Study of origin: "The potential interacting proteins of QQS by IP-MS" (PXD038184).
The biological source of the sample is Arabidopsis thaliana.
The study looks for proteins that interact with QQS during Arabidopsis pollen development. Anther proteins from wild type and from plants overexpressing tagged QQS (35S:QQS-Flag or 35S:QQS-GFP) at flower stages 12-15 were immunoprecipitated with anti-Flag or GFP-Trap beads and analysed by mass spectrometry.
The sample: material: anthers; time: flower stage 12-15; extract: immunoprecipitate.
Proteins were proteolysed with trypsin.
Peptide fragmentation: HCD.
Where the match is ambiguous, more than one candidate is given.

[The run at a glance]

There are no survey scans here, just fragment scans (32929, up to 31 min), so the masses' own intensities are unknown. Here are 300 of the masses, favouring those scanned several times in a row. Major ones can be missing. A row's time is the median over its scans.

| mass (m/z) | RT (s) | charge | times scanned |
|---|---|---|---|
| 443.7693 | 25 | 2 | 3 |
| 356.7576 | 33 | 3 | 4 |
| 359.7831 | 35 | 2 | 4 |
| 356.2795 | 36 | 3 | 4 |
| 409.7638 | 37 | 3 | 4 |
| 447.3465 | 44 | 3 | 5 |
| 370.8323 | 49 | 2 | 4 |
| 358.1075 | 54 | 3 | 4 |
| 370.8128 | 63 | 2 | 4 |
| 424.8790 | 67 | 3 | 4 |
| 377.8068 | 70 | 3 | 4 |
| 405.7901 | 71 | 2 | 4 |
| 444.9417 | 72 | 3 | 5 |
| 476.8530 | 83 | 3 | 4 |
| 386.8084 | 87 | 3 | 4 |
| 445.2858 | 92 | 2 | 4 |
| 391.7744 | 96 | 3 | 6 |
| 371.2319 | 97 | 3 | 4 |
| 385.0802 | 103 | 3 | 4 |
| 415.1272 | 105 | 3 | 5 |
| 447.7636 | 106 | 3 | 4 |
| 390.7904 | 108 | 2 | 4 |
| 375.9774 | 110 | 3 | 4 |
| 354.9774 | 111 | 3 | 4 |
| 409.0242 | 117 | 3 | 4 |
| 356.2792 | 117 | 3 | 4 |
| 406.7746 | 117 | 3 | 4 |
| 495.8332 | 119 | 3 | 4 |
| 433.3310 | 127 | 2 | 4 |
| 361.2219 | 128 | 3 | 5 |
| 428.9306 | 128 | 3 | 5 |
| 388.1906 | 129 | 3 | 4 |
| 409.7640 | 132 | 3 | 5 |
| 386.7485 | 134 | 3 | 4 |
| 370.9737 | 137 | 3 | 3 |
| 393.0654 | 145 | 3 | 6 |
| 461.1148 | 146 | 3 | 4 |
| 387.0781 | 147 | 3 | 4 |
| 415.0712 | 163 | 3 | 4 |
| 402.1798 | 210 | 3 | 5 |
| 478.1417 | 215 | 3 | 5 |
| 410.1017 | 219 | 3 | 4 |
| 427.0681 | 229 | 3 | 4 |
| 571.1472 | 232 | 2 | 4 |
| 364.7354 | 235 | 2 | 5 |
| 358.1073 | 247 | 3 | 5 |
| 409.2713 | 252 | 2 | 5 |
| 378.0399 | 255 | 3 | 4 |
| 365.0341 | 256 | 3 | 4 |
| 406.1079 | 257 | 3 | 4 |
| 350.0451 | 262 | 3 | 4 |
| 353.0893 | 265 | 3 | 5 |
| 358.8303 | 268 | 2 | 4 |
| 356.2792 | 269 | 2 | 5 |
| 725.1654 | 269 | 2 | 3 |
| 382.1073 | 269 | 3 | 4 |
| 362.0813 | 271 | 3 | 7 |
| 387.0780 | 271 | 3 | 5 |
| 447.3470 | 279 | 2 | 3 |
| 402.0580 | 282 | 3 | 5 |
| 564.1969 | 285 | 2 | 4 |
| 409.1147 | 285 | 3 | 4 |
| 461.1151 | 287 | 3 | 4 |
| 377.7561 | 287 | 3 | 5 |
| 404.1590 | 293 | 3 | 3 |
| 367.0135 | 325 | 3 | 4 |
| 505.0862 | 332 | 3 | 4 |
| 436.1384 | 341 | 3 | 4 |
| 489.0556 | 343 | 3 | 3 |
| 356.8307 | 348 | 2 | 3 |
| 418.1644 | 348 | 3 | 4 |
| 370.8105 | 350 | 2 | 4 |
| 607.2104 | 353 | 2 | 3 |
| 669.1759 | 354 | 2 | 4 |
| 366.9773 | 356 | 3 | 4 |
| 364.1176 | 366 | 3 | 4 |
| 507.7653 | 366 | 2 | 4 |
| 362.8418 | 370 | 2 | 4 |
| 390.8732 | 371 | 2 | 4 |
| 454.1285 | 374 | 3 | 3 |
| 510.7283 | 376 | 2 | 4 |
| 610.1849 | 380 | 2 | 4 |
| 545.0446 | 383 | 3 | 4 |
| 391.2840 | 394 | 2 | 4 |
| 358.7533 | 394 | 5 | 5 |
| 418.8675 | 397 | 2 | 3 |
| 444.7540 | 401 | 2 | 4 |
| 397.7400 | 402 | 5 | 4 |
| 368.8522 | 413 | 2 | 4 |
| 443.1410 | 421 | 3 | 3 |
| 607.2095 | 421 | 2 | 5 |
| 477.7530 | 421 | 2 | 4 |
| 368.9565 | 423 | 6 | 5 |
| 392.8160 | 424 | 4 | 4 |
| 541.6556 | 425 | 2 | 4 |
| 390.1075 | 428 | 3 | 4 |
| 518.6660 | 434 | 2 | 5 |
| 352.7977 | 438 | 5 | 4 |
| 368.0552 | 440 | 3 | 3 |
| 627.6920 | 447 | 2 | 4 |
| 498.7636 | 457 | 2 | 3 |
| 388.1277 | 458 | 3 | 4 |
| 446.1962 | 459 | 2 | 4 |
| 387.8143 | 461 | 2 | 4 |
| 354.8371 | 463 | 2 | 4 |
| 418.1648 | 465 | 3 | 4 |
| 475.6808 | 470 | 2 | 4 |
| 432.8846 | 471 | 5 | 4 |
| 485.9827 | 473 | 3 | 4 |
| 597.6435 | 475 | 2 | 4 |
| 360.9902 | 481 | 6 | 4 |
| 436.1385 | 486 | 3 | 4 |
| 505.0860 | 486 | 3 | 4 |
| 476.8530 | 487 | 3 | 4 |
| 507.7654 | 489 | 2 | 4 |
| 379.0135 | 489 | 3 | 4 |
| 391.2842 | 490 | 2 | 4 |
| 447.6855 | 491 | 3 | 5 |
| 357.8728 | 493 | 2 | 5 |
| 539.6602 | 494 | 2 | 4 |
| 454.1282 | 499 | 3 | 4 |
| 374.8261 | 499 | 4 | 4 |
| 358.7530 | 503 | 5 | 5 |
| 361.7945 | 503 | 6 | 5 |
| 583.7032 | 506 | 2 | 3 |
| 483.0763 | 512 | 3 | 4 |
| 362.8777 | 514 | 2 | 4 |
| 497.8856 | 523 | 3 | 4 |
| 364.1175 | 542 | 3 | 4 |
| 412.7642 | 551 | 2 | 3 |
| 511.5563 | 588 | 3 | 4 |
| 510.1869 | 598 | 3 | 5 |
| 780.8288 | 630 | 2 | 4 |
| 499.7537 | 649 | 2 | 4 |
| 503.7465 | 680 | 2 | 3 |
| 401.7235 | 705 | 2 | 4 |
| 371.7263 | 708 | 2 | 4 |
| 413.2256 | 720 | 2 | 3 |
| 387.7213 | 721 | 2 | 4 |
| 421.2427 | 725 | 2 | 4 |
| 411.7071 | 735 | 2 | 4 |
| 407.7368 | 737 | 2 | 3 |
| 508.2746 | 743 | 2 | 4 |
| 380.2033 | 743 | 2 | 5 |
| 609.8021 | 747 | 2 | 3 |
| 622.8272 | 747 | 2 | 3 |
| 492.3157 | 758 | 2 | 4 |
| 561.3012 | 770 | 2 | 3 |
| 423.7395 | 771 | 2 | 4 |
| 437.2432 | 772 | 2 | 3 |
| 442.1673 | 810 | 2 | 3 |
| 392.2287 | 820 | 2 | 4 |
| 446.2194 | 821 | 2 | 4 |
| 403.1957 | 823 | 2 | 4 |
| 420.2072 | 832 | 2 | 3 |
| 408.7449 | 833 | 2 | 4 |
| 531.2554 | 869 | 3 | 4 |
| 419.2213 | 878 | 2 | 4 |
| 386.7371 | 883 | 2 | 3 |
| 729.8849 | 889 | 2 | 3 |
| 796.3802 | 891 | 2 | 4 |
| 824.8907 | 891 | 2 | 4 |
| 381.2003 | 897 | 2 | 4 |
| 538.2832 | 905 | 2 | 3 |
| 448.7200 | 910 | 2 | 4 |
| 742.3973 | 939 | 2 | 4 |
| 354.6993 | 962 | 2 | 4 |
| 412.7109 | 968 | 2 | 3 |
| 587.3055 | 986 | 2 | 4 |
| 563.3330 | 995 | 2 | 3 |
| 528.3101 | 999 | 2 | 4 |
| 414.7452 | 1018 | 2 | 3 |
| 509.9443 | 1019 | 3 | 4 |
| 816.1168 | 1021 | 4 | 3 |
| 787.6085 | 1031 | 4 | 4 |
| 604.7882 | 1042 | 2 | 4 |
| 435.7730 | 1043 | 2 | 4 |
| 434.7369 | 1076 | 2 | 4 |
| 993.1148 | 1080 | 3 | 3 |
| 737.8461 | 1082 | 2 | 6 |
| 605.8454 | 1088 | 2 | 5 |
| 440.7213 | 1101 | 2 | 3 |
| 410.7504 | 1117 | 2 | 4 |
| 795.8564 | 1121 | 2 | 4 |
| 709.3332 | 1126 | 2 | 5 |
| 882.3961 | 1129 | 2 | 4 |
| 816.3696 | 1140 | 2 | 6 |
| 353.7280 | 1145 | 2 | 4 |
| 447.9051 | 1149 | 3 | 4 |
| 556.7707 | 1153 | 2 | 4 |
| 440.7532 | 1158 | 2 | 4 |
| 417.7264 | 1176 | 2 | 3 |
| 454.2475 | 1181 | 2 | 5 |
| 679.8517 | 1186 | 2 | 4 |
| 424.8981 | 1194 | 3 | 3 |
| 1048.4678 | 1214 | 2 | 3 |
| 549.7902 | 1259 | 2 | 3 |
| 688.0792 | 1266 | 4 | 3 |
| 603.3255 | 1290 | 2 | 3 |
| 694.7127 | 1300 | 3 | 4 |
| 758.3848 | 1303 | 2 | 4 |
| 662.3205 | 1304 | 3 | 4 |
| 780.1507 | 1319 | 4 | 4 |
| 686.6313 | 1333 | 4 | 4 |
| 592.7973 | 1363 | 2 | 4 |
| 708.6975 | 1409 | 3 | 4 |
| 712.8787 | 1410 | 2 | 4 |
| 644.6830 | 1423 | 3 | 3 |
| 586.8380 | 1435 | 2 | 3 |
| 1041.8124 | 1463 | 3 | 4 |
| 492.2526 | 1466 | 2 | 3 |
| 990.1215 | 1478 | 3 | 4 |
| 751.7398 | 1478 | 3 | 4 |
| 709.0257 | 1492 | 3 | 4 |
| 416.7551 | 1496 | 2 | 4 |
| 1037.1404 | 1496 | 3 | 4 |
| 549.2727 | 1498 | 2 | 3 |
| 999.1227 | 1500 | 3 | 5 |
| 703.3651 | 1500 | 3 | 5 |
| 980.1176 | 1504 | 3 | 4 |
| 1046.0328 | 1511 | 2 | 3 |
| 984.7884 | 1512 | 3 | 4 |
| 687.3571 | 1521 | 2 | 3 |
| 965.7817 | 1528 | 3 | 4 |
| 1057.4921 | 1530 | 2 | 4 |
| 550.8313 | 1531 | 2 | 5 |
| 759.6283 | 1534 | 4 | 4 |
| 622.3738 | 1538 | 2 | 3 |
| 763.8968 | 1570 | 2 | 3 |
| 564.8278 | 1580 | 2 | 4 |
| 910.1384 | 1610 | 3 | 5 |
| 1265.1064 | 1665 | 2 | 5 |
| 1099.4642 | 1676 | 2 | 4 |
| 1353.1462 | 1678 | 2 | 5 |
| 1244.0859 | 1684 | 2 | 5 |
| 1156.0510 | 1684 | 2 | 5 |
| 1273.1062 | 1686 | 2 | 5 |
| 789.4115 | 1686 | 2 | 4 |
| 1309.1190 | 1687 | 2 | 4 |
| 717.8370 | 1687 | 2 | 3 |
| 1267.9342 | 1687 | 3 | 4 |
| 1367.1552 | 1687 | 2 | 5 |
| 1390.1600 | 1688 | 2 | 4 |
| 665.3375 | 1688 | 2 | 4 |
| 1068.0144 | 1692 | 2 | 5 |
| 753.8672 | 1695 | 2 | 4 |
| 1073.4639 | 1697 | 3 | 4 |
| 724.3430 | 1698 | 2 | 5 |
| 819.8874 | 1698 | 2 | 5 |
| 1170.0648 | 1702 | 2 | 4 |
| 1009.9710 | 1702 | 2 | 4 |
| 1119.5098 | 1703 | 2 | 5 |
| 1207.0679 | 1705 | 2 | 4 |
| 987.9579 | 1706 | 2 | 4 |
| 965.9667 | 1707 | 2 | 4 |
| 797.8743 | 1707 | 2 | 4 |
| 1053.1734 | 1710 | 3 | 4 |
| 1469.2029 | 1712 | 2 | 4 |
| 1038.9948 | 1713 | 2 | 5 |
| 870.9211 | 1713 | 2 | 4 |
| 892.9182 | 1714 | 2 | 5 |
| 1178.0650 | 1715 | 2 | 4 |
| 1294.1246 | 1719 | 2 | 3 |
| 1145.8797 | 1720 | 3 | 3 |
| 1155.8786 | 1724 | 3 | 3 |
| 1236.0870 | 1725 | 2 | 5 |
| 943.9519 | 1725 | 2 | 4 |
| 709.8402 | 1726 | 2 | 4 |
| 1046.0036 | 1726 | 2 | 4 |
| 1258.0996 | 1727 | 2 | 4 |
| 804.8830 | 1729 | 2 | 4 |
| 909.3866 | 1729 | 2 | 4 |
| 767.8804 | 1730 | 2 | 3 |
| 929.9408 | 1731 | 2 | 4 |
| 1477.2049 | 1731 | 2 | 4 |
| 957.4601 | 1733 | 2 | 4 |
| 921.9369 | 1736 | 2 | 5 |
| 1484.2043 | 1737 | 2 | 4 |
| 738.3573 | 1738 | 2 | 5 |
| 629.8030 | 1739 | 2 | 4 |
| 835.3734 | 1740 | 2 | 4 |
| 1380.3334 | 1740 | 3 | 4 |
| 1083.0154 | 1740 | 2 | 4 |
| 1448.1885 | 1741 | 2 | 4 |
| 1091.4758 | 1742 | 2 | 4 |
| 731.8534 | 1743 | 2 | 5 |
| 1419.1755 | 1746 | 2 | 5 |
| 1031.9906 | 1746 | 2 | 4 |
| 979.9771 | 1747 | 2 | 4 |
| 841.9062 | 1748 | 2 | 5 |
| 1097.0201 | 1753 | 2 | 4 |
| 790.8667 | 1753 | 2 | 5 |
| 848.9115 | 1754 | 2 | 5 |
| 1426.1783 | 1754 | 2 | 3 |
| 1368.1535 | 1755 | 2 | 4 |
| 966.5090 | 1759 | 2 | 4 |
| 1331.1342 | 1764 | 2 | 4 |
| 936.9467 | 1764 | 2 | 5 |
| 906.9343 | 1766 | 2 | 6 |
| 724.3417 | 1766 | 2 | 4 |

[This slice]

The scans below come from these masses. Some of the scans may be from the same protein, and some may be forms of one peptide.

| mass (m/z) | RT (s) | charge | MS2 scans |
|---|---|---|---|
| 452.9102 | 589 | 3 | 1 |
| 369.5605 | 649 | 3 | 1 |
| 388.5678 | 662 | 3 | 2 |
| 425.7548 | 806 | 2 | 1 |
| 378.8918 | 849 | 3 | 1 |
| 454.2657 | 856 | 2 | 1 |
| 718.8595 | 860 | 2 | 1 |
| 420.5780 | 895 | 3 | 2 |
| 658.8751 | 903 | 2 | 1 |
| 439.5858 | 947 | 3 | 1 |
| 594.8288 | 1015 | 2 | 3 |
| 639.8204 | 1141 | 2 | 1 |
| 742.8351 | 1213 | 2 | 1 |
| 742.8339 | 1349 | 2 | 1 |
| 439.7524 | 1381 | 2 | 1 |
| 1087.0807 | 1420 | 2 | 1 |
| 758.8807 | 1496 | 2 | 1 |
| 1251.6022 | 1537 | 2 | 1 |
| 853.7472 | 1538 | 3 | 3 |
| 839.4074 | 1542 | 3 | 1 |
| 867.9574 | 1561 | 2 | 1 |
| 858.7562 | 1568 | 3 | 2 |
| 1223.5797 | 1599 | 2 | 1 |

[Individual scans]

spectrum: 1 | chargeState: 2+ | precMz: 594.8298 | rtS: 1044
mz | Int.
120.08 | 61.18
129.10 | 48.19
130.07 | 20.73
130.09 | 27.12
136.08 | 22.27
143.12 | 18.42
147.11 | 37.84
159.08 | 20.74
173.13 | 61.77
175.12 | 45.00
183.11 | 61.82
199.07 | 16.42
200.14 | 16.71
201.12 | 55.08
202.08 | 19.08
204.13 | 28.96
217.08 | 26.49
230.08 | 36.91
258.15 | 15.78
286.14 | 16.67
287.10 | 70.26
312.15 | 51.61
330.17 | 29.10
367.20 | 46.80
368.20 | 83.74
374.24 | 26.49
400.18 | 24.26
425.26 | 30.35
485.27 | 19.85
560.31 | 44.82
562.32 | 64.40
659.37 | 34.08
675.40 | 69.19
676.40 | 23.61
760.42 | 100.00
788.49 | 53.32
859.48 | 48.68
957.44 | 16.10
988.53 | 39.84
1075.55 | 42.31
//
Peak assignments:
147.11  y1
374.24  y3
560.31  y4
659.37  y5
760.42  y6
859.48  y7
988.53  y8
1075.55  y9
201.12  b2
330.17  b3
129.10  y1-18
130.09  y1-17
183.11  b2-18
312.15  b3-18
173.13  a2
199.07  int(SE-18)
217.08  int(SE)
258.15  int(VE(+57.02)-28)
286.14  int(VE(+57.02))
400.18  int(VE(+57.02)N)
Sequences that fit: {"LSEVTVE(+57.02)NLK": 0.90}
Source protein: Vegetative storage protein 1 (VSP1, O49195)

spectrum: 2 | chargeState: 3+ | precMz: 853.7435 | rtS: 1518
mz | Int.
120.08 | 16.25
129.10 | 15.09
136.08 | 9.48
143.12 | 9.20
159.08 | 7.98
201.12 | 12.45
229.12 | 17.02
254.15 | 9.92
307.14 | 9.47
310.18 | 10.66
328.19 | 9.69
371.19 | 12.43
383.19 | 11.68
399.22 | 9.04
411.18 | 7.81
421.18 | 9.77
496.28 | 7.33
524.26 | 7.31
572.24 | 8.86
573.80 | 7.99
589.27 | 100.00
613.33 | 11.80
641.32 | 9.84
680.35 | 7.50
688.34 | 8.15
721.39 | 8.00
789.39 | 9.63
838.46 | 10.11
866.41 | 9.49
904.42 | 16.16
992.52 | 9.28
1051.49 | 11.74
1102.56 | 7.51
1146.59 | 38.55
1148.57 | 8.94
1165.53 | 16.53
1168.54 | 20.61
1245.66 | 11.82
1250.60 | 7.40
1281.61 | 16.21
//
Peak assignments:
307.14  y2
421.18  y3
589.27  y5
688.34  y6
789.39  y7
904.42  y8
1051.49  y9
1165.53  y10
411.18  b3
524.26  b4
680.35  b6
866.41  b7
1168.54  b10
1281.61  b11
641.32  b11^2
129.10  y1-18
572.24  y5-17
201.12  int(TV)
120.08  F immonium
Sequences that fit: {"SWHLGVE(+57.02)TSNIINFDTVPANC(+57.02)K": 0.90}
Source protein: Vegetative storage protein 1 (VSP1, O49195)

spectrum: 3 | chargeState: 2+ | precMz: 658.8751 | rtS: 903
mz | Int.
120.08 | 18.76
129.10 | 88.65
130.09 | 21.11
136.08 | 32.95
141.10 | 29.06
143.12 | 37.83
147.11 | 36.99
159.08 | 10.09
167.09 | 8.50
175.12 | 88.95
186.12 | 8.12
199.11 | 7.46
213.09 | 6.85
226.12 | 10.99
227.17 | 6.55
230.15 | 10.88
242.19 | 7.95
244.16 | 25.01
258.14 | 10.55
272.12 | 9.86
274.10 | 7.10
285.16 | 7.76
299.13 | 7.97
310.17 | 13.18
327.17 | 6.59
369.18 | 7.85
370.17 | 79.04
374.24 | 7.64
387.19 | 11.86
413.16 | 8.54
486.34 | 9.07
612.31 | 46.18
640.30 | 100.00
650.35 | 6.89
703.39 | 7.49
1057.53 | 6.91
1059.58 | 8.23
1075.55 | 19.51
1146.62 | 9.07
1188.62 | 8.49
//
Peak assignments:
147.11  y1
374.24  y3
703.39  y6
1075.55  y9
242.19  b2
129.10  y1-18
130.09  y1-17
Sequences that fit: {"KLSE(+57.02)VTVENLK": 0.35, "anything else": 0.65}
Source protein: Vegetative storage protein 1 (VSP1, O49195), if the peptide is right

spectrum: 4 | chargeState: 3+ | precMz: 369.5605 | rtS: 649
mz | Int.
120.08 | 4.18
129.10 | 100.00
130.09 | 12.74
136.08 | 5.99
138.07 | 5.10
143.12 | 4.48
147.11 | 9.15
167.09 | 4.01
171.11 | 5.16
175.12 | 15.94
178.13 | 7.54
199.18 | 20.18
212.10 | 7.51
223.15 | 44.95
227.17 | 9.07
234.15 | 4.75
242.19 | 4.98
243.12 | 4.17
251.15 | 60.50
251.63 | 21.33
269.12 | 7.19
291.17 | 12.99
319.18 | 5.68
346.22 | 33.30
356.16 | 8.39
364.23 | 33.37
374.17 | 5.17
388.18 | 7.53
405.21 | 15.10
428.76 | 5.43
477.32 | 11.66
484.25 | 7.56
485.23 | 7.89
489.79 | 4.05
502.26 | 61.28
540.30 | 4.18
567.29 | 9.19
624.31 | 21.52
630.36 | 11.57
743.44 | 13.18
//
Peak assignments:
147.11  y1
234.15  y2
291.17  y3
405.21  y4
502.26  y5
251.63  y5^2
630.36  y6
743.44  y7
428.76  y8^2
251.15  b2
364.23  b3
477.32  b4
129.10  y1-18
130.09  y1-17
388.18  y4-17
484.25  y5-18
485.23  y5-17
243.12  y5-17^2
346.22  b3-18
223.15  a2
199.18  int(LI-28)
212.10  int(PN)
227.17  int(LI)
242.19  int(LK)
269.12  int(PNG)
356.16  int(PNGS)
Sequences that fit: {"HLILKPNGSK": 0.99}
Source protein: Vegetative storage protein 1 (VSP1, O49195)

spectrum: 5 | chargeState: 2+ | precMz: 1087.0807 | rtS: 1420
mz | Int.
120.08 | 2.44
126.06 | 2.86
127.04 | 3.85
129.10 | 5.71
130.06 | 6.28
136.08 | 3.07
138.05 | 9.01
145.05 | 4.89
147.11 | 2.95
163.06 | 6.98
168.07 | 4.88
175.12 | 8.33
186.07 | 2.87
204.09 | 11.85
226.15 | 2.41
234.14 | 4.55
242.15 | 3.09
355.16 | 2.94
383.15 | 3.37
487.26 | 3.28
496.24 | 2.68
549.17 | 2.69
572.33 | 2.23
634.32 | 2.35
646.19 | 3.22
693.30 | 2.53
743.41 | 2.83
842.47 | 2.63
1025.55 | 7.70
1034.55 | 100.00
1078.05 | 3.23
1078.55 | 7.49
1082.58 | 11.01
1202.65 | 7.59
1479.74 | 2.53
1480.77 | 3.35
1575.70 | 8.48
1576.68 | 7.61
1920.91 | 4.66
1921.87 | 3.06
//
Peak assignments:
175.12  y1
487.26  y4
634.32  y5
1202.65  y11
1479.74  y13
226.15  b2
1078.05  p-18^2
1078.55  p-17^2
120.08  F immonium
136.08  Y immonium
Sequences that fit: {"KPSPGNLNYPSITAVFPTNR": 0.90}
Source protein: Subtilisin-like protease SBT1.6 (SBT1.6, O49607)

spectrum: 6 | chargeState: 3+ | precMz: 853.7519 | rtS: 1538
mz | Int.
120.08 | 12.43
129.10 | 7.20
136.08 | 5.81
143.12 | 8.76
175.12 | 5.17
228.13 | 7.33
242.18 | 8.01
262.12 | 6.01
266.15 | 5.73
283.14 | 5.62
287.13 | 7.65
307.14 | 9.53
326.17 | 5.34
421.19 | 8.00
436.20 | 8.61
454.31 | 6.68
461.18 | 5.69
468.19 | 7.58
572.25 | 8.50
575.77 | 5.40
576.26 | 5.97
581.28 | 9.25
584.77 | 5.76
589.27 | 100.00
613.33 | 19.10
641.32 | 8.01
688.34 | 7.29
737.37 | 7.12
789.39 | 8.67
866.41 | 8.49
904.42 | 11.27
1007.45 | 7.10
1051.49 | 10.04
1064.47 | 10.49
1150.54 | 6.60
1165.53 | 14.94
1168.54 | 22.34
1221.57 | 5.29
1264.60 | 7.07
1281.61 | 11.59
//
Peak assignments:
307.14  y2
421.19  y3
589.27  y5
688.34  y6
789.39  y7
904.42  y8
1051.49  y9
1165.53  y10
468.19  b3
581.28  b4
737.37  b6
866.41  b7
1168.54  b10
584.77  b10^2
1281.61  b11
641.32  b11^2
129.10  y1-18
572.25  y5-17
1150.54  b10-18
575.77  b10-18^2
576.26  b10-17^2
1264.60  b11-17
228.13  int(NI)
262.12  int(NF)
283.14  int(PAN)
120.08  F immonium
Sequences that fit: {"SWH(+57.02)LGVETSNIINFDTVPANC(+57.02)K": 0.40, "(+57.02)-SWHLGVETSNIINFDTVPANC(+57.02)K": 0.30, "anything else": 0.30}
Same sequence; the site is what is uncertain.
Source protein: Vegetative storage protein 1 (VSP1, O49195), if the peptide is right

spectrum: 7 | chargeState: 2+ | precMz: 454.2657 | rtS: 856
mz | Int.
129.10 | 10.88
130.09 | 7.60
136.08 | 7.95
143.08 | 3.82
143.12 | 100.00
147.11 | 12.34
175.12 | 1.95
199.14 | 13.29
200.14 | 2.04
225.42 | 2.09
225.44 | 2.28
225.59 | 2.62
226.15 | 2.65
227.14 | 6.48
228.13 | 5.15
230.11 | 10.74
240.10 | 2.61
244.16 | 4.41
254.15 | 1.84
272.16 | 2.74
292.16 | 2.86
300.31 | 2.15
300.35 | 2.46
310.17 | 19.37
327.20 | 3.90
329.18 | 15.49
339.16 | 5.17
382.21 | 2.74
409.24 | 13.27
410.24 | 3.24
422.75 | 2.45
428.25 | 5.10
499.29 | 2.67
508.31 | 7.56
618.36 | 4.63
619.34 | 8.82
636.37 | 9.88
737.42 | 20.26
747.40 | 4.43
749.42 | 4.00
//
Peak assignments:
147.11  y1
310.17  y2
409.24  y3
508.31  y4
636.37  y5
737.42  y6
272.16  b2
499.29  b4
129.10  y1-18
130.09  y1-17
292.16  y2-18
619.34  y5-17
254.15  b2-18
382.21  b3-18
143.12  a1
244.16  a2
199.14  int(VV)
228.13  int(QV)
230.11  int(TQ)
327.20  int(QVV)
329.18  int(TQV)
428.25  int(TQVV)
136.08  Y immonium
Sequences that fit: {"(+57.02)-LTQVVYK": 0.85, "anything else": 0.15}
Source protein: Vegetative storage protein 1 (VSP1, O49195)

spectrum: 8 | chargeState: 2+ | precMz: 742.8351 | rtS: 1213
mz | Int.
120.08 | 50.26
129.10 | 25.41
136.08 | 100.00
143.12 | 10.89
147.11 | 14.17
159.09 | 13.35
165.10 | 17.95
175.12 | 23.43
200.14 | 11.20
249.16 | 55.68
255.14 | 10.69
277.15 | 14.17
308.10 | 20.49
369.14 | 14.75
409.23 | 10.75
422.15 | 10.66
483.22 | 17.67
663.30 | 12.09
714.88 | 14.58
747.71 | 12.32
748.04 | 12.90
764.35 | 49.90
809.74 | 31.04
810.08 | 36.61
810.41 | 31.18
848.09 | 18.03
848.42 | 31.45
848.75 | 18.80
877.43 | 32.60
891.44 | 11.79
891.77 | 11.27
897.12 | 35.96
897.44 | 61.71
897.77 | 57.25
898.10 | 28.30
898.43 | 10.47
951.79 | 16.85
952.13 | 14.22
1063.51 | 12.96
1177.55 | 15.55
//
Peak assignments:
175.12  y1
663.30  y5
764.35  y6
877.43  y7
1063.51  y8
1177.55  y9
308.10  b2
422.15  b3
120.08  F immonium
159.09  W immonium
Sequences that fit: {"FC(+57.02)NWITSTE(+57.02)NR": 0.70, "anything else": 0.30}
Source protein: Photosystem II protein D1 (psbA, P83755), if the peptide is right

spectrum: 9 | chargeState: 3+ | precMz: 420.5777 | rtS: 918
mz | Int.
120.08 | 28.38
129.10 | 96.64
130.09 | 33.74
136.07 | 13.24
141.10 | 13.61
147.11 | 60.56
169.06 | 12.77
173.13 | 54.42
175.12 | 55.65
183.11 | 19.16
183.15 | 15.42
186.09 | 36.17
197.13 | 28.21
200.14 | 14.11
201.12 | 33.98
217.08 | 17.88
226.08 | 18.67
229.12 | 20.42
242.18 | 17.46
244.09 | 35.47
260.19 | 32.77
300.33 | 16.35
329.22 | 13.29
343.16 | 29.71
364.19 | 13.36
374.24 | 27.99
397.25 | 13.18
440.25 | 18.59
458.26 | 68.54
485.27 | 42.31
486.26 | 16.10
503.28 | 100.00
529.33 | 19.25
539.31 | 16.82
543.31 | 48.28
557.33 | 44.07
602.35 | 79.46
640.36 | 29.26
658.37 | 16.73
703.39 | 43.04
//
Peak assignments:
147.11  y1
260.19  y2
374.24  y3
503.28  y4
602.35  y5
703.39  y6
242.18  b2
329.22  b3
458.26  b4
557.33  b5
658.37  b6
129.10  y1-18
130.09  y1-17
485.27  y4-18
440.25  b4-18
539.31  b5-18
640.36  b6-18
529.33  a5
173.13  int(LS-28)
183.11  int(LS-18)
201.12  int(LS)
217.08  int(SE)
226.08  int(EN-18)
229.12  int(EV)
244.09  int(EN)
343.16  int(VEN)
Sequences that fit: {"KLSEVTVENLK": 0.99}
Source protein: Vegetative storage protein 1 (VSP1, O49195)

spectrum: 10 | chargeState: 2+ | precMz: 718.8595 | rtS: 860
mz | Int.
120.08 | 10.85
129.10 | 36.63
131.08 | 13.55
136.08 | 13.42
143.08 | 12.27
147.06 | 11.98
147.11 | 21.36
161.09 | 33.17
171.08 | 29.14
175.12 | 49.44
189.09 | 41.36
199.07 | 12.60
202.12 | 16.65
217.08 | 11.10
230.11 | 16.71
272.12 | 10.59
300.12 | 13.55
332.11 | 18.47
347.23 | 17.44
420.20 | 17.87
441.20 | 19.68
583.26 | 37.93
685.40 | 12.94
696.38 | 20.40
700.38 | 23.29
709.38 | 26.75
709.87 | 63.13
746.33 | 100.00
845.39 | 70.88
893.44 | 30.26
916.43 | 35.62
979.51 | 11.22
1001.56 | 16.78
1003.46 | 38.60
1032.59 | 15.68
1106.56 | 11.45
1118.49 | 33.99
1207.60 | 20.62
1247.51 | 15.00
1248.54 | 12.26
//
Peak assignments: nothing assigned
Sequences that fit: unknown

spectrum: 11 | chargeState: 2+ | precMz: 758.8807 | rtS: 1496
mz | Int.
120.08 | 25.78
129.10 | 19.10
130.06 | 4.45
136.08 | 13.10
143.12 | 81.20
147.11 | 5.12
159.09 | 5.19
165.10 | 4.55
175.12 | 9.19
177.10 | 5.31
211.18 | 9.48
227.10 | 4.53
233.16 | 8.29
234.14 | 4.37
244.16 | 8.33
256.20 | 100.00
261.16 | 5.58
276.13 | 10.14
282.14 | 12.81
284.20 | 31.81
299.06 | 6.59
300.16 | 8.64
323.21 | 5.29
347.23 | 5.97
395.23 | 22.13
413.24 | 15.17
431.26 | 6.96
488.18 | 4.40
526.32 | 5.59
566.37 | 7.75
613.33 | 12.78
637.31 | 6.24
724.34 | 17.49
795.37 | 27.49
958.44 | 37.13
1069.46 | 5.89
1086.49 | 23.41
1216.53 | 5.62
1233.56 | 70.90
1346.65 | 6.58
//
Peak assignments:
175.12  y1
637.31  y5
724.34  y6
795.37  y7
958.44  y8
1086.49  y9
1233.56  y10
1346.65  y11
284.20  b2
431.26  b3
1069.46  y9-17
1216.53  y10-17
143.12  a1
256.20  a2
233.16  int(IF-28)
261.16  int(IF)
276.13  int(FQ)
120.08  F immonium
136.08  Y immonium
Sequences that fit: {"(+57.02)-LIFQYASFNNSR": 0.75, "anything else": 0.25}
Source protein: Photosystem II protein D1 (psbA, P83755), if the peptide is right

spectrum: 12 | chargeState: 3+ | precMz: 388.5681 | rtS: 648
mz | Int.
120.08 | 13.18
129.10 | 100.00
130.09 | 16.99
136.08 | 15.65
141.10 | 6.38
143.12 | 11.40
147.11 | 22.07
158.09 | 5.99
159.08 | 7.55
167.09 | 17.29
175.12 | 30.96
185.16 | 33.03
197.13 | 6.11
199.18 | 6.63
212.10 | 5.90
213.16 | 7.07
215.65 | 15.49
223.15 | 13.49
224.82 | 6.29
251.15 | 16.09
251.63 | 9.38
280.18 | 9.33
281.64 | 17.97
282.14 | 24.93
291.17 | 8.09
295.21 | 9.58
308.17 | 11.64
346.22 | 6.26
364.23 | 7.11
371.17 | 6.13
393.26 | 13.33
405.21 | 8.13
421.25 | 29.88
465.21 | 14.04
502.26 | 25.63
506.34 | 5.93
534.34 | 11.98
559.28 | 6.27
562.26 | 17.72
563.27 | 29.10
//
Peak assignments:
147.11  y1
291.17  y3
405.21  y4
502.26  y5
251.63  y5^2
308.17  b2
421.25  b3
534.34  b4
129.10  y1-18
130.09  y1-17
167.09  a1
280.18  a2
393.26  a3
506.34  a4
Sequences that fit: {"(+57.02)-HLILKPNGSK": 0.45, "H(+57.02)LILKPNGSK": 0.25, "anything else": 0.30}
Same sequence; the site is what is uncertain.
Source protein: Vegetative storage protein 1 (VSP1, O49195), if the peptide is right

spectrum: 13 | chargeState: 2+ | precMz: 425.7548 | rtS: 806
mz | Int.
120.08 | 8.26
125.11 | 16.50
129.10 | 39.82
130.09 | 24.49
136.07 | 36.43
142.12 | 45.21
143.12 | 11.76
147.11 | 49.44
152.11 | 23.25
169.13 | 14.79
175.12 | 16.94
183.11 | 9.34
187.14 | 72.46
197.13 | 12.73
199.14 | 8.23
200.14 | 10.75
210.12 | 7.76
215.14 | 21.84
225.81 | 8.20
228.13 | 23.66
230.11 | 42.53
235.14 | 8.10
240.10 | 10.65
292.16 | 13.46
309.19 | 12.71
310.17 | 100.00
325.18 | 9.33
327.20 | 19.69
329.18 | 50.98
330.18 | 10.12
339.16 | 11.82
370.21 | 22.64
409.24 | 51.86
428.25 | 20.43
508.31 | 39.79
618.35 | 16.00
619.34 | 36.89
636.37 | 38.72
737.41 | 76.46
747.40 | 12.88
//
Against scan 7, the neutral mass is about 57.02 Da lighter. Shared peaks include that scan's y1, y2, y3, y4, y5 and y6. Shifted by that mass: scan 7's b2 to 215.14.
Peak assignments:
147.11  y1
310.17  y2
409.24  y3
508.31  y4
636.37  y5
737.41  y6
215.14  b2
129.10  y1-18
130.09  y1-17
292.16  y2-18
619.34  y5-17
197.13  b2-18
325.18  b3-18
187.14  a2
199.14  int(VV)
200.14  int(QV-28)
228.13  int(QV)
230.11  int(TQ)
327.20  int(QVV)
329.18  int(TQV)
428.25  int(TQVV)
136.07  Y immonium
Sequences that fit: {"LTQVVYK": 0.99}
Source protein: Vegetative storage protein 1 (VSP1, O49195)

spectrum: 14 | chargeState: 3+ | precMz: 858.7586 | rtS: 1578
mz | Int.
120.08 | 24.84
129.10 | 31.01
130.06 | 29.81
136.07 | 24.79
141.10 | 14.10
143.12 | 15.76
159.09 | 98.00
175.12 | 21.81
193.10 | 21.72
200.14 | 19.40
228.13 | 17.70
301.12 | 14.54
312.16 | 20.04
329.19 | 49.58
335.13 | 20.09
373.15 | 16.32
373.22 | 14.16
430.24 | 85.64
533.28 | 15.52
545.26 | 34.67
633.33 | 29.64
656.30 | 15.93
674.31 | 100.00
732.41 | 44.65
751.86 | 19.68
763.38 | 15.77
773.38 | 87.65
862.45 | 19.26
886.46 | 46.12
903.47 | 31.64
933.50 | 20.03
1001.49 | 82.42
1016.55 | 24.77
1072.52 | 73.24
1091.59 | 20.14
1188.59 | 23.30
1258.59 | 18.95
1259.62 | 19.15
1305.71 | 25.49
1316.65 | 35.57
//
Peak assignments:
175.12  y1
329.19  y3
430.24  y4
545.26  y5
674.31  y6
773.38  y7
886.46  y8
1001.49  y9
1072.52  y10
1258.59  y11
633.33  b5
732.41  b6
903.47  b8
1016.55  b9
1188.59  b11
1316.65  b12
751.86  b13^2
312.16  y3-17
656.30  y6-18
200.14  int(NI-28)
228.13  int(NI)
335.13  int(GYN)
373.15  int(WAD)
136.07  Y immonium
159.09  W immonium
Sequences that fit: {"(+57.02)-KGYNIVGNIGDQWADLVEDTPGR": 0.35, "anything else": 0.65}
Source protein: Vegetative storage protein 1 (VSP1, O49195) (or a close relative), if the peptide is right

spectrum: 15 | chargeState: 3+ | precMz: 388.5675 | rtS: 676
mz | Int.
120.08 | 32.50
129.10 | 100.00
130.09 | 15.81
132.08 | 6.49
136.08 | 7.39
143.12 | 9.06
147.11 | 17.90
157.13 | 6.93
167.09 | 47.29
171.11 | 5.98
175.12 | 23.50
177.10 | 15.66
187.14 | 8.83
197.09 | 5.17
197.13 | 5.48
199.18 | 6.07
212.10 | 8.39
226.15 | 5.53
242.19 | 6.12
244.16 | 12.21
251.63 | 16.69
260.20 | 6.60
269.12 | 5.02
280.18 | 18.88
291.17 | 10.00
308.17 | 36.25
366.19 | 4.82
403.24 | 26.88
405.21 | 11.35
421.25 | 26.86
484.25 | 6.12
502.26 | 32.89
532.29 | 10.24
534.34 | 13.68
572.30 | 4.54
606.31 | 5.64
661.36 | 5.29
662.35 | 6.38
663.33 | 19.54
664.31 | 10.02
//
Peak assignments:
147.11  y1
291.17  y3
405.21  y4
502.26  y5
251.63  y5^2
308.17  b2
421.25  b3
534.34  b4
129.10  y1-18
130.09  y1-17
484.25  y5-18
403.24  b3-18
167.09  a1
280.18  a2
212.10  int(PN)
226.15  int(KP)
242.19  int(LK)
269.12  int(PNG)
Sequences that fit: {"H(+57.02)LILKPNGSK": 0.50, "(+57.02)-HLILKPNGSK": 0.25, "anything else": 0.25}
Same sequence; the site is what is uncertain.
Source protein: Vegetative storage protein 1 (VSP1, O49195), if the peptide is right

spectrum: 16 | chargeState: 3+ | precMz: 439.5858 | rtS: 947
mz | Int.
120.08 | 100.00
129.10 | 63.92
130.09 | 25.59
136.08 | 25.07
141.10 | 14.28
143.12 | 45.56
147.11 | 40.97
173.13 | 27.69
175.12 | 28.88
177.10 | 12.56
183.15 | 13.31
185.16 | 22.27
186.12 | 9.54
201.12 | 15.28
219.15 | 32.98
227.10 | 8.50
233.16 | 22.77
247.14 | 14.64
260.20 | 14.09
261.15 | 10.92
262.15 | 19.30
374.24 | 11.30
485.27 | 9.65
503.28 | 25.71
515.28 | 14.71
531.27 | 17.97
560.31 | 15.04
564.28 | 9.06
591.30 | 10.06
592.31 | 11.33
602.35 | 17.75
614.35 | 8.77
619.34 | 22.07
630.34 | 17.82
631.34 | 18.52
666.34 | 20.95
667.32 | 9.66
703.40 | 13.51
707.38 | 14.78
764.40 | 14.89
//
Against scan 9, the neutral mass is about 57.02 Da heavier. Shared peaks include scan 9's y1, y2, y3, y4, y5 and y6. Shifted by that mass: scan 9's b4 to 515.28, b5 to 614.35.
Peak assignments:
147.11  y1
260.20  y2
374.24  y3
503.28  y4
602.35  y5
703.40  y6
186.12  b1
515.28  b4
614.35  b5
129.10  y1-18
130.09  y1-17
485.27  y4-18
141.10  b2-18^2
Sequences that fit: {"(+57.02)-KLSEVTVENLK": 0.80, "KLSE(+57.02)VTVENLK": 0.05, "anything else": 0.15}
Same sequence; the site is what is uncertain.
Source protein: Vegetative storage protein 1 (VSP1, O49195)

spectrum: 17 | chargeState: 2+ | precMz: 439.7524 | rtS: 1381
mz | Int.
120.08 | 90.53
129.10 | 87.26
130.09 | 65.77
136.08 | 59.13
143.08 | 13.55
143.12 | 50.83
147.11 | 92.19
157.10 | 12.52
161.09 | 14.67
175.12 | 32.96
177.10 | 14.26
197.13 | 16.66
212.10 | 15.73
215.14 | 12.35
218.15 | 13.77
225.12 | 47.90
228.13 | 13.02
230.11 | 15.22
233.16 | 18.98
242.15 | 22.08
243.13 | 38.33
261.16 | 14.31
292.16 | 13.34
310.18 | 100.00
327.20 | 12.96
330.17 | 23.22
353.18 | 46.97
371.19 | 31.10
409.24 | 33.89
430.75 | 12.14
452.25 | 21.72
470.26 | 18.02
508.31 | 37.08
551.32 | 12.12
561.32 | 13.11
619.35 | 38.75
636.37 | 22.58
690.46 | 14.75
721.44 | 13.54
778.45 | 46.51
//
Relative to scan 13, this peptide measures about 28.00 Da heavier. Shared peaks include scan 13's y1, y2, y3, y4 and y5. Shifted by that mass: that scan's b2 to 243.13.
Peak assignments:
147.11  y1
310.18  y2
409.24  y3
508.31  y4
636.37  y5
243.13  b2
371.19  b3
470.26  b4
129.10  y1-18
130.09  y1-17
292.16  y2-18
619.35  y5-17
225.12  b2-18
353.18  b3-18
452.25  b4-18
551.32  b5-18
215.14  a2
430.75  p-18^2
212.10  int(TQ-18)
228.13  int(QV)
230.11  int(TQ)
327.20  int(QVV)
136.08  Y immonium
Sequences that fit: {"(+27.99)-LTQVVYK": 0.90}
Source protein: Vegetative storage protein 1 (VSP1, O49195)

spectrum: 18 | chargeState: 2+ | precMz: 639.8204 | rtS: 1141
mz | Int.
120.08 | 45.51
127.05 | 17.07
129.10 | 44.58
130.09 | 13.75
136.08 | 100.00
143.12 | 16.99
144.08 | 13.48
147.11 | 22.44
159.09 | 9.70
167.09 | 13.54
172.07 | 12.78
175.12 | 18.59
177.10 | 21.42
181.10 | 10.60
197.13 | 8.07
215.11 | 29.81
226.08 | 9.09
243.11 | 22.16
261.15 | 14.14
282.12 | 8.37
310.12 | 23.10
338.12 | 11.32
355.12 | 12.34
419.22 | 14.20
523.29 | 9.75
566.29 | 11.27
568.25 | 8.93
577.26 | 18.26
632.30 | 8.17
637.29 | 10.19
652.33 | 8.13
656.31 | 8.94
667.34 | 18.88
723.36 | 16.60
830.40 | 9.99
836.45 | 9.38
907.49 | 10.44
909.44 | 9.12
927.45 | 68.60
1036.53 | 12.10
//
Peak assignments:
147.11  y1
261.15  y2
523.29  y4
652.33  y5
723.36  y6
836.45  y7
907.49  y8
1036.53  y9
172.07  b1
243.11  b2
129.10  y1-18
130.09  y1-17
226.08  b2-17
355.12  b3-17
144.08  a1
215.11  a2
136.08  Y immonium
Sequences that fit: {"(+57.02)-NAEALAEYVNK": 0.75, "anything else": 0.25}
Source protein: Protein disulfide-isomerase like 2-1 (PDIL2-1, O22263), if the peptide is right

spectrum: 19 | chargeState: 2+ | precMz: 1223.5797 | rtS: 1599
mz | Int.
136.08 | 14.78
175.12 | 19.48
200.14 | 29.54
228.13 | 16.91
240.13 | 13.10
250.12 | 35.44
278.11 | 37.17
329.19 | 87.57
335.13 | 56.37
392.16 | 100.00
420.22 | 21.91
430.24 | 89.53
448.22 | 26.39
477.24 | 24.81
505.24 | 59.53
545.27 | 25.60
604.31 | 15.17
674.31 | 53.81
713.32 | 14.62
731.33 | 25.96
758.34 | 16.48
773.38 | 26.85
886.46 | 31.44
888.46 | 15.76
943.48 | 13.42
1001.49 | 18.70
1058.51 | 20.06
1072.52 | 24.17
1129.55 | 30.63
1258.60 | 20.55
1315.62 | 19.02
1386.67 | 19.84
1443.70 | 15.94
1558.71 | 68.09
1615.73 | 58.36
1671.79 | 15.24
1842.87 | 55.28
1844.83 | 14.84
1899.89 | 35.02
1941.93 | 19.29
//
Peak assignments:
175.12  y1
329.19  y3
430.24  y4
545.27  y5
674.31  y6
773.38  y7
886.46  y8
1001.49  y9
1072.52  y10
1258.60  y11
1386.67  y12
1558.71  y14
1671.79  y15
1842.87  y17
1941.93  y18
278.11  b2
392.16  b3
505.24  b4
604.31  b5
888.46  b8
758.34  b7-17
250.12  a2
477.24  a4
200.14  int(NI-28)
228.13  int(NI)
136.08  Y immonium
Sequences that fit: {"(+57.02)-GYNIVGNIGDQWADLVEDTPGR": 0.70, "anything else": 0.30}
Source protein: Vegetative storage protein 1 (VSP1, O49195) (or a close relative), if the peptide is right

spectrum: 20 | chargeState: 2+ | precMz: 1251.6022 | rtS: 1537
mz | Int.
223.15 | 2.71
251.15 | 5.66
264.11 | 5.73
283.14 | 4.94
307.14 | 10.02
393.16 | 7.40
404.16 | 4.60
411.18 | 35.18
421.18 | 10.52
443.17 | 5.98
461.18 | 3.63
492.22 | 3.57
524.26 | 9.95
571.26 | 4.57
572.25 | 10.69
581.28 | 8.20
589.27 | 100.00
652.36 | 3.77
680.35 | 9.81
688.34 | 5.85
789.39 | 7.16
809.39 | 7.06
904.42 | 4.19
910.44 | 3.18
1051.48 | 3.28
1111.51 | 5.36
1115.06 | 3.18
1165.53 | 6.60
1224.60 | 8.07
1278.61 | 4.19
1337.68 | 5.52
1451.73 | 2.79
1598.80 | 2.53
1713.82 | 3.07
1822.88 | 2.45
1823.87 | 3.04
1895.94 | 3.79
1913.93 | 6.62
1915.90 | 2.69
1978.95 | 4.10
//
Compared with scan 2, the neutral mass is about 57.02 Da lighter. The peaks in common include scan 2's y2, y3, y5, y6, y7, y8, y9 and y10. Moved by the same mass: scan 2's b7 to 809.39, b10 to 1111.51, b11 to 1224.60.
Peak assignments:
307.14  y2
421.18  y3
492.22  y4
589.27  y5
688.34  y6
789.39  y7
904.42  y8
1051.48  y9
1165.53  y10
1278.61  y11
1978.95  y18
1115.06  y20^2
411.18  b3
524.26  b4
581.28  b5
680.35  b6
809.39  b7
910.44  b8
1111.51  b10
1224.60  b11
1337.68  b12
1451.73  b13
1598.80  b14
1713.82  b15
1913.93  b17
404.16  y3-17
572.25  y5-17
393.16  b3-18
1895.94  b17-18
652.36  a6
223.15  int(HL-28)
251.15  int(HL)
283.14  int(PAN)
443.17  int(PANC(+57.02))
Sequences that fit: {"SWHLGVETSNIINFDTVPANC(+57.02)K": 0.99}
Source protein: Vegetative storage protein 1 (VSP1, O49195)

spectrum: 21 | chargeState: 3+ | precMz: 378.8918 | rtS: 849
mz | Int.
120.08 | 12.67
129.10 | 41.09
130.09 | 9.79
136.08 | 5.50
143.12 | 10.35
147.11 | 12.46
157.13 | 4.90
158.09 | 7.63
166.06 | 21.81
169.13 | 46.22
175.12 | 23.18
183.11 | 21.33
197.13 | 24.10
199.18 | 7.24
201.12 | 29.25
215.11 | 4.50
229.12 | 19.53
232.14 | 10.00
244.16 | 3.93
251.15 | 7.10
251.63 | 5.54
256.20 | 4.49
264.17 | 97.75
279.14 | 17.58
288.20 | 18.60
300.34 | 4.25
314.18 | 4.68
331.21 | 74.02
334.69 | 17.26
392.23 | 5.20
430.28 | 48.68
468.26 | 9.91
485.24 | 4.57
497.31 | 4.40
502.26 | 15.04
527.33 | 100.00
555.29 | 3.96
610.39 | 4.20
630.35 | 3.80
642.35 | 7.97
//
Peak assignments:
147.11  y1
502.26  y5
251.63  y5^2
630.35  y6
166.06  b1
279.14  b2
392.23  b3
129.10  y1-18
130.09  y1-17
251.15  a2
Sequences that fit: {"(+27.99)-HLILKPNGSK": 0.40, "anything else": 0.60}
Source protein: Vegetative storage protein 1 (VSP1, O49195), if the peptide is right

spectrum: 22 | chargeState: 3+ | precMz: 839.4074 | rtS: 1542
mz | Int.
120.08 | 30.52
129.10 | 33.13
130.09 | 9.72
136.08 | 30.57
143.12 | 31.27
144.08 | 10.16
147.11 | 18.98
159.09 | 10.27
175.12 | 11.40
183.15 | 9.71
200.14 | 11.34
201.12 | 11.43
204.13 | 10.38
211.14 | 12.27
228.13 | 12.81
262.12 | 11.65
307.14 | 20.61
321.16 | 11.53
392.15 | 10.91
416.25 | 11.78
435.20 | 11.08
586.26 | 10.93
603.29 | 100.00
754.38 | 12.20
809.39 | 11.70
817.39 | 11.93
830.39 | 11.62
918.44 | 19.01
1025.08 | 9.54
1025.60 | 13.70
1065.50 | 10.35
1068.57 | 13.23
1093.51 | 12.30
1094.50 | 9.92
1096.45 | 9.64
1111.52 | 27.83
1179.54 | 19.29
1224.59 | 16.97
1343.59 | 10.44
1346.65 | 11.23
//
Peak assignments:
147.11  y1
321.16  y2
435.20  y3
603.29  y5
918.44  y8
1065.50  y9
1179.54  y10
809.39  b7
1111.52  b10
1224.59  b11
129.10  y1-18
130.09  y1-17
586.26  y5-17
1093.51  b10-18
1094.50  b10-17
200.14  int(NI-28)
201.12  int(TV)
228.13  int(NI)
262.12  int(NF)
120.08  F immonium
159.09  W immonium
Sequences that fit: {"SWHLGVETSNIINFDTVPANC(+71.04)K": 0.40, "anything else": 0.60}
Source protein: Vegetative storage protein 1 (VSP1, O49195), if the peptide is right

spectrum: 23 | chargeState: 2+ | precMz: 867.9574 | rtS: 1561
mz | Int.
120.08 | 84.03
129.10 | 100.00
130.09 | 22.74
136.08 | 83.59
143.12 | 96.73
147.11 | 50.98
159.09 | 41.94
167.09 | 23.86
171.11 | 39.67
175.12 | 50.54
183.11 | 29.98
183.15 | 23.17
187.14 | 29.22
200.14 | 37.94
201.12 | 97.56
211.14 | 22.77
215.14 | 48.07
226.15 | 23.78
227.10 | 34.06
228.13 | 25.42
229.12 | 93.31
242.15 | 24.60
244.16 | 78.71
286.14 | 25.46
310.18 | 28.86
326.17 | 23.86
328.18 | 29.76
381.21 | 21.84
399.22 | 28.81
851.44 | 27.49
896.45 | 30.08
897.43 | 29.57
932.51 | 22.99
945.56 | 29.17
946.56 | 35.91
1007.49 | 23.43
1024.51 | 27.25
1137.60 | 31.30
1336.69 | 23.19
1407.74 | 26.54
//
Peak assignments:
147.11  y1
896.45  y7
1024.51  y8
1137.60  y9
1336.69  y11
1407.74  y12
229.12  b2
328.18  b3
399.22  b4
129.10  y1-18
130.09  y1-17
1007.49  y8-17
310.18  b3-18
381.21  b4-18
201.12  a2
143.12  int(VA-28)
171.11  int(VA)
242.15  int(QL)
136.08  Y immonium
159.09  W immonium
Sequences that fit: {"EVVAAQLQTAYEWVK": 0.99}
Source protein: Protein CLMP1 (CLMP1, O48802)

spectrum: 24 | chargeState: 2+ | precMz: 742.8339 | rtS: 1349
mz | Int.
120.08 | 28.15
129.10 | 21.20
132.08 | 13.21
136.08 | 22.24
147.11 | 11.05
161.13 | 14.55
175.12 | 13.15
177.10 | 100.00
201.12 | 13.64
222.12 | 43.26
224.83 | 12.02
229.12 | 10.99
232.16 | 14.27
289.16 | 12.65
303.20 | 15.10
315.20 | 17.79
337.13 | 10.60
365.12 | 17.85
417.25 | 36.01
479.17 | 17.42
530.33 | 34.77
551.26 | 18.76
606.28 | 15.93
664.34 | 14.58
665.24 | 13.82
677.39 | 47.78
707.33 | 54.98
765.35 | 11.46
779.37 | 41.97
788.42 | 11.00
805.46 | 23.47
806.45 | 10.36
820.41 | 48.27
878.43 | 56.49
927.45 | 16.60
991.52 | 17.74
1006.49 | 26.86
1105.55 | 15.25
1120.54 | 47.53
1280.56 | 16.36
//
Peak assignments:
175.12  y1
289.16  y2
606.28  y5
707.33  y6
820.41  y7
1006.49  y8
1120.54  y9
1280.56  y10
365.12  b2
479.17  b3
665.24  b4
177.10  a1
337.13  a2
120.08  F immonium
Sequences that fit: {"(+57.02)-FC(+57.02)NWITSTENR": 0.85, "anything else": 0.15}
Source protein: Photosystem II protein D1 (psbA, P83755)

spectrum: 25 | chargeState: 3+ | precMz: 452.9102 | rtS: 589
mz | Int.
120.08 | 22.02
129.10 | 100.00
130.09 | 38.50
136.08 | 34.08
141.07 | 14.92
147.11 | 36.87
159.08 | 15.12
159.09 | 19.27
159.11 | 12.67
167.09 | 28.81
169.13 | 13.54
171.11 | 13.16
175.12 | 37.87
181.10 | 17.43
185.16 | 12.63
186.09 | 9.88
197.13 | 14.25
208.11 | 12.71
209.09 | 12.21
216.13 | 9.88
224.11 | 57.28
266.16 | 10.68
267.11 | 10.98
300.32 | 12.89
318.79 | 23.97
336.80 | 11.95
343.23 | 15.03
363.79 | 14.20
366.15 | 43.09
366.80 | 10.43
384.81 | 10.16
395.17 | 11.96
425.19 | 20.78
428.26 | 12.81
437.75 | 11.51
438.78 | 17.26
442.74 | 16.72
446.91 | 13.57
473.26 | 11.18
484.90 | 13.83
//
Peak assignments:
147.11  y1
343.23  y3
437.75  y7^2
473.26  y8^2
129.10  y1-18
130.09  y1-17
208.11  b2-18
209.09  b2-17
395.17  b3-17
446.91  p-18^3
159.09  W immonium
Sequences that fit: {"QPWAHEHKPVK": 0.90}
Source protein: NADP-dependent malic enzyme 2 (NADP-ME2, Q9LYG3)

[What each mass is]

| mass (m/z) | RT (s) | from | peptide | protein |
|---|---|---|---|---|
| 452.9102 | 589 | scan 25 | QPWAHEHKPVK | NADP-ME2 |
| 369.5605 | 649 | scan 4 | HLILKPNGSK | VSP1 |
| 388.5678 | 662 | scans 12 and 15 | H(+57.02)LILKPNGSK (only a guess) | VSP1, if the peptide is right |
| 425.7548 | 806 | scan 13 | LTQVVYK | VSP1 |
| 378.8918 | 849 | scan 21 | (+27.99)-HLILKPNGSK (only a guess) | VSP1, if the peptide is right |
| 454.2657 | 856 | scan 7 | (+57.02)-LTQVVYK | VSP1 |
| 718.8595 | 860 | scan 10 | no label | - |
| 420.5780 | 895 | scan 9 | KLSEVTVENLK | VSP1 |
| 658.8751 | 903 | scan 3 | KLSE(+57.02)VTVENLK (only a guess) | VSP1, if the peptide is right |
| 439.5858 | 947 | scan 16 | (+57.02)-KLSEVTVENLK (site uncertain) | VSP1 |
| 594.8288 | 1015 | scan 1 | LSEVTVE(+57.02)NLK | VSP1 |
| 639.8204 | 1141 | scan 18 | (+57.02)-NAEALAEYVNK (uncertain) | PDIL2-1, if the peptide is right |
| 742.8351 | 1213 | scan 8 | FC(+57.02)NWITSTE(+57.02)NR (uncertain) | psbA, if the peptide is right |
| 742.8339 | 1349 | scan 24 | (+57.02)-FC(+57.02)NWITSTENR | psbA |
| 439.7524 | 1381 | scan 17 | (+27.99)-LTQVVYK | VSP1 |
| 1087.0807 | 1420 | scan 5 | KPSPGNLNYPSITAVFPTNR | SBT1.6 |
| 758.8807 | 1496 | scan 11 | (+57.02)-LIFQYASFNNSR (uncertain) | psbA, if the peptide is right |
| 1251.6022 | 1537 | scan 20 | SWHLGVETSNIINFDTVPANC(+57.02)K | VSP1 |
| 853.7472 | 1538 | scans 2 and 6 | SWHLGVE(+57.02)TSNIINFDTVPANC(+57.02)K | VSP1 |
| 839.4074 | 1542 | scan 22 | SWHLGVETSNIINFDTVPANC(+71.04)K (only a guess) | VSP1, if the peptide is right |
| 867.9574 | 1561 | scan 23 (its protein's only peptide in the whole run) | EVVAAQLQTAYEWVK | CLMP1 (rests on one peptide) |
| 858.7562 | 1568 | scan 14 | (+57.02)-KGYNIVGNIGDQWADLVEDTPGR (only a guess) | VSP1 (or a close relative), if the peptide is right |
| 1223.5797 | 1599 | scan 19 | (+57.02)-GYNIVGNIGDQWADLVEDTPGR (uncertain) | VSP1 (or a close relative), if the peptide is right |

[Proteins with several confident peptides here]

- Scans 1, 2, 4, 7, 9, 13, 16, 17 and 20: 5 peptides of Vegetative storage protein 1 (VSP1, O49195). These scans cover residues 59-80, 190-200 and 209-225 of its 270 residues. Scans 3, 6, 12, 14, 15, 19, 21 and 22 may belong here too.